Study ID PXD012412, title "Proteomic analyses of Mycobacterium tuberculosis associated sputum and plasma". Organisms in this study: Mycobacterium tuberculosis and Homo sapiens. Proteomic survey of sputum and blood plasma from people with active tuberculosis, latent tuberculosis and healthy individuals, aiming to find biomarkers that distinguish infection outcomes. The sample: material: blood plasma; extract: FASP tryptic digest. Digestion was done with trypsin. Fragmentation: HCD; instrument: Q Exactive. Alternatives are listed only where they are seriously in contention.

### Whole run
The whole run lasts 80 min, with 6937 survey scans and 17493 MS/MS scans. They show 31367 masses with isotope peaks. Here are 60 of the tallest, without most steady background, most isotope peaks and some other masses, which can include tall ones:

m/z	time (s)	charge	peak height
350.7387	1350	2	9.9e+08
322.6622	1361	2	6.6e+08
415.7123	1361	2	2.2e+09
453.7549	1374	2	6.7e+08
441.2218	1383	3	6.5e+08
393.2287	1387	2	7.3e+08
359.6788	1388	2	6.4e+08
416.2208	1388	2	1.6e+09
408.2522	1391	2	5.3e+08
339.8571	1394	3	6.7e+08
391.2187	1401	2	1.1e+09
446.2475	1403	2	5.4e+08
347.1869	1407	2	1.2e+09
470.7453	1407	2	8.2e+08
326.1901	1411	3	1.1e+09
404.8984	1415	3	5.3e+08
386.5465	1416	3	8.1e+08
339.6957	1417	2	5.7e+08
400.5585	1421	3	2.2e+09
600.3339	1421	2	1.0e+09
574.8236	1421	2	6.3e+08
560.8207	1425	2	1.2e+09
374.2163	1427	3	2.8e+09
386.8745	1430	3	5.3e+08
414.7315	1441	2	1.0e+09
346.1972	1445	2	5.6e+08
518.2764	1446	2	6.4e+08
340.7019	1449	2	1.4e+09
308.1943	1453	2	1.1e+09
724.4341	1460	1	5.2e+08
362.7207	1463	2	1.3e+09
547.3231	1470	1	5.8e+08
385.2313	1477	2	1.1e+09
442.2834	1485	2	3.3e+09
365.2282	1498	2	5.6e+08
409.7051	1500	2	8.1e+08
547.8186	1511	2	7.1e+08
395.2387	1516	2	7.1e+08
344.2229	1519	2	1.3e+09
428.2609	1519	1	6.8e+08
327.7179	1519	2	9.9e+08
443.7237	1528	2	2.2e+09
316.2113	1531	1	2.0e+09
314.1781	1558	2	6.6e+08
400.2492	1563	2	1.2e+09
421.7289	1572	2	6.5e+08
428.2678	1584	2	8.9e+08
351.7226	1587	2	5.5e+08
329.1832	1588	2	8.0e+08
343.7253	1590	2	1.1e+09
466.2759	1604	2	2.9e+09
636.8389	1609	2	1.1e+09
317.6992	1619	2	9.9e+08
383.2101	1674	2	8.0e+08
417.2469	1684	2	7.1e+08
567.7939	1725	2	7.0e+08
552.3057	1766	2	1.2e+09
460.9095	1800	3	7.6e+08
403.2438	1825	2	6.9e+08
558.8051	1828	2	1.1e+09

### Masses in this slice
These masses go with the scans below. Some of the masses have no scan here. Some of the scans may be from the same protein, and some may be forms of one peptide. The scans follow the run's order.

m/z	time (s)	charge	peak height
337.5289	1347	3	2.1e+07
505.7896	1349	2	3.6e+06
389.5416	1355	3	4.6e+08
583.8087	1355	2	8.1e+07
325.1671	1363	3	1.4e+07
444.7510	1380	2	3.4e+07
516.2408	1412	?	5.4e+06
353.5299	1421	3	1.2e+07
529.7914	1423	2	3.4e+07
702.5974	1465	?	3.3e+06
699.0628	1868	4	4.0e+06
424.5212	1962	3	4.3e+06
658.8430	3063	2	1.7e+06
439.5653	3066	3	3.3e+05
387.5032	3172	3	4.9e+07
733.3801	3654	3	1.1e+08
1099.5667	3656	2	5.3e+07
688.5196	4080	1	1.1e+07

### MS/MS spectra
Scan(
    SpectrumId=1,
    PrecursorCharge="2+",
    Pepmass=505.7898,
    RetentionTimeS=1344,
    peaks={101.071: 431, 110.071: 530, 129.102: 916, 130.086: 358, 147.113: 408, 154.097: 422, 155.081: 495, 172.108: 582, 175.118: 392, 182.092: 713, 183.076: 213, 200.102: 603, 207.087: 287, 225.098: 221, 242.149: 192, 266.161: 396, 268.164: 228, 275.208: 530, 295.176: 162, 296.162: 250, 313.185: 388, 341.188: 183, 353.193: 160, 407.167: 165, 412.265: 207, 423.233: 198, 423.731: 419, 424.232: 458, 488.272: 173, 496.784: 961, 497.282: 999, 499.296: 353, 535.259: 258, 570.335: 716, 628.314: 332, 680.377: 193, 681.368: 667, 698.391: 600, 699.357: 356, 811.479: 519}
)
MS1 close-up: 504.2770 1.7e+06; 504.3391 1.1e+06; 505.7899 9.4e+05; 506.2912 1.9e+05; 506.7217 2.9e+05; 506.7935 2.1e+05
Annotated peaks: 101.071 a1; 110.071 imm(H); 129.102 y1-H2O; 130.086 y1-NH3; 147.113 y1; 172.108 a2; 182.092 b2-H2O; 183.076 b2-NH3; 200.102 b2; 207.087 SH-H2O internal; 225.098 SH internal; 242.149 IQ internal; 266.161 HK internal; 275.208 y2; 295.176 b3-H2O; 296.162 b3-NH3; 313.185 b3; 341.188 y6-NH3^2; 353.193 SHK internal; 412.265 y3; 423.233 b4-H2O; 423.731 b8-H2O^2; 424.232 ASHK internal; 496.784 p-H2O^2; 497.282 p-NH3^2; 499.296 y4; 570.335 y5; 680.377 y6-H2O; 681.368 y6-NH3; 698.391 y6; 811.479 y7
Top hit: QAIQASHKK
How sure: very high, 99%

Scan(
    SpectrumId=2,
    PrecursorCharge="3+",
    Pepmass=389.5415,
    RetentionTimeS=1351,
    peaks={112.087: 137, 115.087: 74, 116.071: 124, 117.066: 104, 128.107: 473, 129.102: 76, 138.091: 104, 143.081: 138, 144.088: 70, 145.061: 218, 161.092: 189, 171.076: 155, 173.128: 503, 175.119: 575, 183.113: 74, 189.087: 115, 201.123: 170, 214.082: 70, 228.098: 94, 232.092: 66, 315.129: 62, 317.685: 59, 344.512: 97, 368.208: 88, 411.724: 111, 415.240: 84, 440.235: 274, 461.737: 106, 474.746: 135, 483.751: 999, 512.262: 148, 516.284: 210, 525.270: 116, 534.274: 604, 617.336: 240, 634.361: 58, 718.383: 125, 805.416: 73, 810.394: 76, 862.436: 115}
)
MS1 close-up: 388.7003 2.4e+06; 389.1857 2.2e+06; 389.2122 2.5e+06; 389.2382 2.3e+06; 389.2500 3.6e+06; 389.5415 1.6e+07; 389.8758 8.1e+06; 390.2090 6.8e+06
Annotated peaks: 112.087 imm(R-NH3); 117.066 SG-CO internal; 145.061 SG internal; 161.092 TS-CO internal; 171.076 TS-H2O internal; 173.128 a2; 175.119 y1; 183.113 b2-H2O; 189.087 TS internal; 201.123 b2; 214.082 SGS-H2O internal; 232.092 SGS internal; 317.685 y5^2; 368.208 y6^2; 411.724 y7^2; 415.240 y3-NH3; 440.235 y8^2; 474.746 y9-H2O^2; 483.751 y9^2; 516.284 y4-NH3; 525.270 y10-H2O^2; 534.274 y10^2; 617.336 y5-NH3; 634.361 y5; 718.383 y6-NH3; 805.416 y7-NH3; 862.436 y8-NH3
Top hit: VTSGSTTTTRR
How sure: very high, 99%

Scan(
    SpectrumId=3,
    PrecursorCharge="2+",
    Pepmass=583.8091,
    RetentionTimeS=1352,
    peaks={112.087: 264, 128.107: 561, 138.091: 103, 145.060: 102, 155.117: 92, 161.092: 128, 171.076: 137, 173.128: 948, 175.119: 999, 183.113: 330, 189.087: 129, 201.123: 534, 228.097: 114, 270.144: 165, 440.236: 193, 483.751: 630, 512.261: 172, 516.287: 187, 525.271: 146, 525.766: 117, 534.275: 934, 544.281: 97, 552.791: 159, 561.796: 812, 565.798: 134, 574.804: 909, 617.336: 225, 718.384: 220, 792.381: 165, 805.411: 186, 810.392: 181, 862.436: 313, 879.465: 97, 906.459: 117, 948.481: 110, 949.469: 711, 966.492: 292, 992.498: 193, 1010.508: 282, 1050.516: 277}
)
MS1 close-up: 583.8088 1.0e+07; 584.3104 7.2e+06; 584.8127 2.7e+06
The same neutral mass as scan 2, in a different charge state and at about the same time. The peaks in common include that scan's b2, y1, y8^2, y9^2 and y10^2.
Annotated peaks: 112.087 imm(R-NH3); 145.060 SG internal; 161.092 TS-CO internal; 171.076 TS-H2O internal; 173.128 a2; 175.119 y1; 183.113 b2-H2O; 189.087 TS internal; 201.123 b2; 270.144 b3-H2O; 440.236 y8^2; 483.751 y9^2; 516.287 y4-NH3; 525.271 y10-H2O^2; 525.766 y10-NH3^2; 534.275 y10^2; 574.804 p-H2O^2; 617.336 y5-NH3; 718.384 y6-NH3; 805.411 y7-NH3; 862.436 y8-NH3; 879.465 y8; 948.481 y9-H2O; 949.469 y9-NH3; 966.492 y9; 992.498 b10; 1050.516 y10-NH3
Top hit: VTSGSTTTTRR
How sure: high, 90%

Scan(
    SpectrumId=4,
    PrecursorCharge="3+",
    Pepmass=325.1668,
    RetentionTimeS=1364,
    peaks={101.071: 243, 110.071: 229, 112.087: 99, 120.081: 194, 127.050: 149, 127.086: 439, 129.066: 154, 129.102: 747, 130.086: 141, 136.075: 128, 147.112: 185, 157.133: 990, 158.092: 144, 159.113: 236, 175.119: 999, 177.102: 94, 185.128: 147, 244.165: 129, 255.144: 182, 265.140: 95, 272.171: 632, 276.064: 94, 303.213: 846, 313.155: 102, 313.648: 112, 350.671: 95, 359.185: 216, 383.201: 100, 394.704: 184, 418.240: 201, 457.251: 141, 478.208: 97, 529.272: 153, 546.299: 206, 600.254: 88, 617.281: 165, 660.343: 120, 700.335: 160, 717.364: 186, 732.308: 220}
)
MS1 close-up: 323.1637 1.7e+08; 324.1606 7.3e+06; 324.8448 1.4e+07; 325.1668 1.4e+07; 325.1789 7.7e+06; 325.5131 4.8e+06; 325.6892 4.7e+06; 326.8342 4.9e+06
Annotated peaks: 101.071 imm(Q); 112.087 imm(R-NH3); 158.092 y1-NH3; 175.119 y1; 255.144 y2-NH3; 272.171 y2; 383.201 y3-NH3; 457.251 y4; 600.254 y5-NH3; 617.281 y5; 732.308 y6
Top hit: IKDC(cam)GQPR
How sure: very high, 98%

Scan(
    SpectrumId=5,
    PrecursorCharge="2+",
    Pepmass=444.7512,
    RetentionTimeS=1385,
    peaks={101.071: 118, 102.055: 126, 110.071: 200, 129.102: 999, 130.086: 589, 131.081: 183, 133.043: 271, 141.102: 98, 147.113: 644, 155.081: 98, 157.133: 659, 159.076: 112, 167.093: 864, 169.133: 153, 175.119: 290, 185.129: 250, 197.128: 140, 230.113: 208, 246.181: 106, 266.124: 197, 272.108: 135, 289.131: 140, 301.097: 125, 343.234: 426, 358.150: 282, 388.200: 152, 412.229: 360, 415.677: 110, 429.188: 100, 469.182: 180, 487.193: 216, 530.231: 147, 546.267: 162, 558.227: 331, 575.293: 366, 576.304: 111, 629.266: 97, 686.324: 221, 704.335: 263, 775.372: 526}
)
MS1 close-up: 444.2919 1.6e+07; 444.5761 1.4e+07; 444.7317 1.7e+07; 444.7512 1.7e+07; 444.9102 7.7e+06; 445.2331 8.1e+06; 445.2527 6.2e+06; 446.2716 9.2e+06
Annotated peaks: 129.102 y1-H2O; 130.086 y1-NH3; 131.081 a2; 133.043 imm(C(cam)); 147.113 y1; 159.076 b2; 246.181 y2; 301.097 b3-H2O; 343.234 y3; 388.200 C(cam)KV internal; 429.188 b4-H2O; 546.267 b5
Top hit: ASC(cam)KVPVK
How sure: very high, 99%

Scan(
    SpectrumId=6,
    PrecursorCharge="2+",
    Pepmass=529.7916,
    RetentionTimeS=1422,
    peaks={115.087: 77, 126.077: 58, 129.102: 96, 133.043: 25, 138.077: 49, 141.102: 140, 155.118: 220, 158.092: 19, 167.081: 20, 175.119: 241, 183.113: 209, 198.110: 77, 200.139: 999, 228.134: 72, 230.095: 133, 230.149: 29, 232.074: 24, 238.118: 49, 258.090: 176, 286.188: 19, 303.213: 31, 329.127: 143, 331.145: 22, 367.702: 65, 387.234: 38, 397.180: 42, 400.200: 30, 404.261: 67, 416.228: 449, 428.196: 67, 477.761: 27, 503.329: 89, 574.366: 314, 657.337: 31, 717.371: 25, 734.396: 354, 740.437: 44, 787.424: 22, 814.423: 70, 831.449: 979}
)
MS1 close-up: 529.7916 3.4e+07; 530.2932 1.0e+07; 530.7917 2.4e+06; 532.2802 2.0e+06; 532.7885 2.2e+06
Annotated peaks: 133.043 imm(C(cam)); 158.092 y1-NH3; 175.119 y1; 200.139 a2; 228.134 b2; 230.095 PC(cam)-CO internal; 230.149 TK internal; 232.074 C(cam)A internal; 258.090 PC(cam) internal; 286.188 y2-NH3; 303.213 y2; 329.127 PC(cam)A internal; 331.145 C(cam)AV internal; 367.702 y6^2; 387.234 y3-NH3; 404.261 y3; 416.228 y7^2; 428.196 PC(cam)AV internal; 503.329 y4; 574.366 y5; 657.337 PC(cam)AVTK internal; 717.371 y6-NH3; 734.396 y6; 814.423 y7-NH3; 831.449 y7
Top hit: NIPC(cam)AVTKR
How sure: very high, 99%

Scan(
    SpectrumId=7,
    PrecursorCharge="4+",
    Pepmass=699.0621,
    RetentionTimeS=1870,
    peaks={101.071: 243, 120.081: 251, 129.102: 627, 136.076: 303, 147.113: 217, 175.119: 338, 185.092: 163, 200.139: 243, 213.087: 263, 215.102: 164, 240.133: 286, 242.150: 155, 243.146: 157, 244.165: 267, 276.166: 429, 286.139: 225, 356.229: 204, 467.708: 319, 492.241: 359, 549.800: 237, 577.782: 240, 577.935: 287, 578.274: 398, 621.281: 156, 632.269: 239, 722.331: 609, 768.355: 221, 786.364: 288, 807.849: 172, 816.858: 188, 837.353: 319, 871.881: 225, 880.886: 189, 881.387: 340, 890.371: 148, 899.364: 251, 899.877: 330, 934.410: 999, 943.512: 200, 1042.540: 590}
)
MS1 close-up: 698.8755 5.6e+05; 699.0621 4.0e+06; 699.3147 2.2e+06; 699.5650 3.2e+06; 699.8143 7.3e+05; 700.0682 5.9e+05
Annotated peaks: 101.071 imm(Q); 175.119 y1; 185.092 PD-CO internal; 213.087 PD internal; 276.166 y2; 286.139 b3; 356.229 VQK internal; 467.708 y8^2; 492.241 y4; 621.281 y5; 722.331 y6; 768.355 b7-H2O; 786.364 b7; 807.849 b15-H2O^2; 816.858 b15^2; 837.353 y7; 871.881 b16-H2O^2; 880.886 b16^2; 881.387 b16^2 M+1; 890.371 y16-H2O^2; 899.364 y16^2; 934.410 y8
Top hit: EGVQKEDIPPADLSDQVPDTESETR + a calcium ion in place of two protons (+37.947 Da) (site open)
How sure: high, 90%

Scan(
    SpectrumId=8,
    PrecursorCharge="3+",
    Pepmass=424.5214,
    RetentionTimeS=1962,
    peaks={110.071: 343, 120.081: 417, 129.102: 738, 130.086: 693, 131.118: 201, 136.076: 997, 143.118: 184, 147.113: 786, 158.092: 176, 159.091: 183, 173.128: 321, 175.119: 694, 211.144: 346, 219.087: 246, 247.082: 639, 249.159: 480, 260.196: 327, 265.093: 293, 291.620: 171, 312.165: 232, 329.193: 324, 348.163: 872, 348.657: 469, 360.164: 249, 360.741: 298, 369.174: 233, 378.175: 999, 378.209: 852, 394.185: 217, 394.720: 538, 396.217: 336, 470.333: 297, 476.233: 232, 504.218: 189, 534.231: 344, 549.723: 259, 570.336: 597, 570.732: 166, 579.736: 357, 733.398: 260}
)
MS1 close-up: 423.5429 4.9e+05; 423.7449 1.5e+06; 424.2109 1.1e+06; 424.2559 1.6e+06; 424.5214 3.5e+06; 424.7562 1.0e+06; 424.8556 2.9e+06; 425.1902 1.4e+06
Annotated peaks: 120.081 imm(F); 158.092 y1-NH3; 175.119 y1; 570.732 y10-H2O^2; 579.736 y10^2
Top hit: LC(cam)QDLGPGAFR with a calcium ion in place of two protons (+37.947 Da) (unlocalised)
How sure: low, 40%

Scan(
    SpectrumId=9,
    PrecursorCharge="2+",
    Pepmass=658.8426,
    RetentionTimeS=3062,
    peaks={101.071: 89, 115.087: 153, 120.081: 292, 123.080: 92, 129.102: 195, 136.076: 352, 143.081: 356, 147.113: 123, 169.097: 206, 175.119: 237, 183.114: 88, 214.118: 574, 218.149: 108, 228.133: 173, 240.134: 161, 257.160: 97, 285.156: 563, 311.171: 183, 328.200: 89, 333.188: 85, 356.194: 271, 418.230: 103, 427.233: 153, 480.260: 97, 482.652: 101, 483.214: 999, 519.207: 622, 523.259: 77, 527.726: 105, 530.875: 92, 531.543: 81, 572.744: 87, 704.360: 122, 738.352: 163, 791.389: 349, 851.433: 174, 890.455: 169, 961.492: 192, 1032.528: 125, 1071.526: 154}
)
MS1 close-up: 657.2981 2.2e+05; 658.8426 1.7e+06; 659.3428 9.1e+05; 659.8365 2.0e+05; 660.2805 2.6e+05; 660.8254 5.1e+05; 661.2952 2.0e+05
Annotated peaks: 115.087 a2; 129.102 y1-H2O; 143.081 b2; 147.113 y1; 214.118 b3; 218.149 y2; 257.160 a4; 285.156 b4; 328.200 a5; 356.194 b5; 418.230 y4; 427.233 b6; 704.360 y8; 791.389 y9; 890.455 y10; 961.492 y11; 1032.528 y12
Top hit: AAAAAAVSGSAAAEAK
How sure: very high, 99%

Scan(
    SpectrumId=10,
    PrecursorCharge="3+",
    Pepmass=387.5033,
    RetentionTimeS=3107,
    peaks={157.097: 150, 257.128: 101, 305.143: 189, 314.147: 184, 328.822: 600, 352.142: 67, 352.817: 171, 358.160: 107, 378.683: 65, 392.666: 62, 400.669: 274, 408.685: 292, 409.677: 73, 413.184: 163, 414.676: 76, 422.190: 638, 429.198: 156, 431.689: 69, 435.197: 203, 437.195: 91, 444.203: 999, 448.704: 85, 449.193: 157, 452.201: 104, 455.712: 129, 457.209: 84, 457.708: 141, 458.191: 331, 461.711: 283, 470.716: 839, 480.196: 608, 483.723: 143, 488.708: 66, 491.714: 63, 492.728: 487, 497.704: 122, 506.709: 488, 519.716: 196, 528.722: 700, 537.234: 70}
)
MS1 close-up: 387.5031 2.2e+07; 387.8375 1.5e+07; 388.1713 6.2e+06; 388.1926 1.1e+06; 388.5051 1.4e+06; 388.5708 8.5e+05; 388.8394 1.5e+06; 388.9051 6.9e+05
Annotated peaks: none made
Top hit: unassigned

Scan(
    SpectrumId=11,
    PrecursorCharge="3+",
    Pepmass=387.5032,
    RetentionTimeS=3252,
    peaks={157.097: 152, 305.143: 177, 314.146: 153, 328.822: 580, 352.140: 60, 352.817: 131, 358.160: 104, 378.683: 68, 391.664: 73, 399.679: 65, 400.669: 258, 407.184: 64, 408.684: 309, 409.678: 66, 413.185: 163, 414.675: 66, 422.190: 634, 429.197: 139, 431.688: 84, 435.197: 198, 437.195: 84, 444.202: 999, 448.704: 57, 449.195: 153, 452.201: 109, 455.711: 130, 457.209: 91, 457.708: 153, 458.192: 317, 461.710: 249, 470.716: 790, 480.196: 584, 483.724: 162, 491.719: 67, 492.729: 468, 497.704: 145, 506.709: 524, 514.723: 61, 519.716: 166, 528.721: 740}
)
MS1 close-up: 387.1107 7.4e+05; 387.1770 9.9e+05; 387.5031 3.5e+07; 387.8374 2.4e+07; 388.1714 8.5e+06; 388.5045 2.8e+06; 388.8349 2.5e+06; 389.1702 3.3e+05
Annotated peaks: none made
Top hit: unknown

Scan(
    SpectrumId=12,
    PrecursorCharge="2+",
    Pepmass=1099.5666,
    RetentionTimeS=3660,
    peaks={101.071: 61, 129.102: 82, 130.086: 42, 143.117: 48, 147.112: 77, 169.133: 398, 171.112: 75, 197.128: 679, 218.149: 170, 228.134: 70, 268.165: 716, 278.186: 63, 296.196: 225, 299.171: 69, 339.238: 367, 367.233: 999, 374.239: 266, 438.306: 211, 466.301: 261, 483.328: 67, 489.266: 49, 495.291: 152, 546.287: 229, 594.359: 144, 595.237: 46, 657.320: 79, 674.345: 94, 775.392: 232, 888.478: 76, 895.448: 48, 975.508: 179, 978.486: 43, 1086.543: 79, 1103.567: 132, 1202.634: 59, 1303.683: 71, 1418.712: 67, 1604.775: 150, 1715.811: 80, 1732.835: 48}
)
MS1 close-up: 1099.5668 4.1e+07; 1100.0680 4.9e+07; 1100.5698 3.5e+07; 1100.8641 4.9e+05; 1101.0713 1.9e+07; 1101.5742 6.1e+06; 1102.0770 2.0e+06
Annotated peaks: 101.071 imm(Q); 129.102 y1-H2O; 130.086 y1-NH3; 143.117 VA-CO internal; 147.112 y1; 169.133 a2; 171.112 VA internal; 197.128 b2; 218.149 y2; 228.134 VQ internal; 268.165 PVA internal; 278.186 b3-H2O; 296.196 b3; 299.171 AVQ internal; 339.238 a4; 367.233 b4; 374.239 y4; 438.306 a5; 466.301 b5; 489.266 y5; 495.291 PVAVQ internal; 546.287 y6; 594.359 b6; 657.320 y7-NH3; 674.345 y7; 775.392 y8; 888.478 y9; 895.448 b9; 975.508 y10; 978.486 b10-H2O; 1086.543 y11-NH3; 1103.567 y11; 1202.634 y12; 1303.683 y13; 1418.712 y14; 1604.775 y16; 1715.811 y17-NH3; 1732.835 y17
Top hit: VPVAVQGEDTVQSLTQGDGVAK
How sure: very high, 99%

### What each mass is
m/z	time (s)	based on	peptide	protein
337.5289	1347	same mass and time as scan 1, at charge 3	QAIQASHKK	C6
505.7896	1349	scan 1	QAIQASHKK	C6
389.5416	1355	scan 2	VTSGSTTTTRR	FGA
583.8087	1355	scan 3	VTSGSTTTTRR	FGA
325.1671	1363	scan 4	IKDC(cam)GQPR	C1R
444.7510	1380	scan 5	ASC(cam)KVPVK	APOH
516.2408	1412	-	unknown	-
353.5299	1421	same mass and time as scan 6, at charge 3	NIPC(cam)AVTKR	C6
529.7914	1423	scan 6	NIPC(cam)AVTKR	C6
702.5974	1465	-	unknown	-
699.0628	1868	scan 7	EGVQKEDIPPADLSDQVPDTESETR, carrying a calcium ion in place of two protons (+37.947 Da) at an undetermined site	C3
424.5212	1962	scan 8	LC(cam)QDLGPGAFR with a calcium ion in place of two protons (+37.947 Da); the site is not settled (only a guess)	SERPINF2, if the peptide is right
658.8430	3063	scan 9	AAAAAAVSGSAAAEAK	ATRN
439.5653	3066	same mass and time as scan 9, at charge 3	AAAAAAVSGSAAAEAK	ATRN
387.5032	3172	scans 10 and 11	unknown	-
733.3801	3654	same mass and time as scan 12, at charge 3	VPVAVQGEDTVQSLTQGDGVAK	C3
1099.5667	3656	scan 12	VPVAVQGEDTVQSLTQGDGVAK	C3
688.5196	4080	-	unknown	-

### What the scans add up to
- Scans 1 and 6: 2 peptides of Complement component C6 (C6, P13671). These scans cover residues 301-309 and 496-504 of its 934 residues.
- Scans 7 and 12: 2 peptides of Complement C3 (C3, P01024). These scans cover residues 387-408 and 955-979 of its 1663 residues.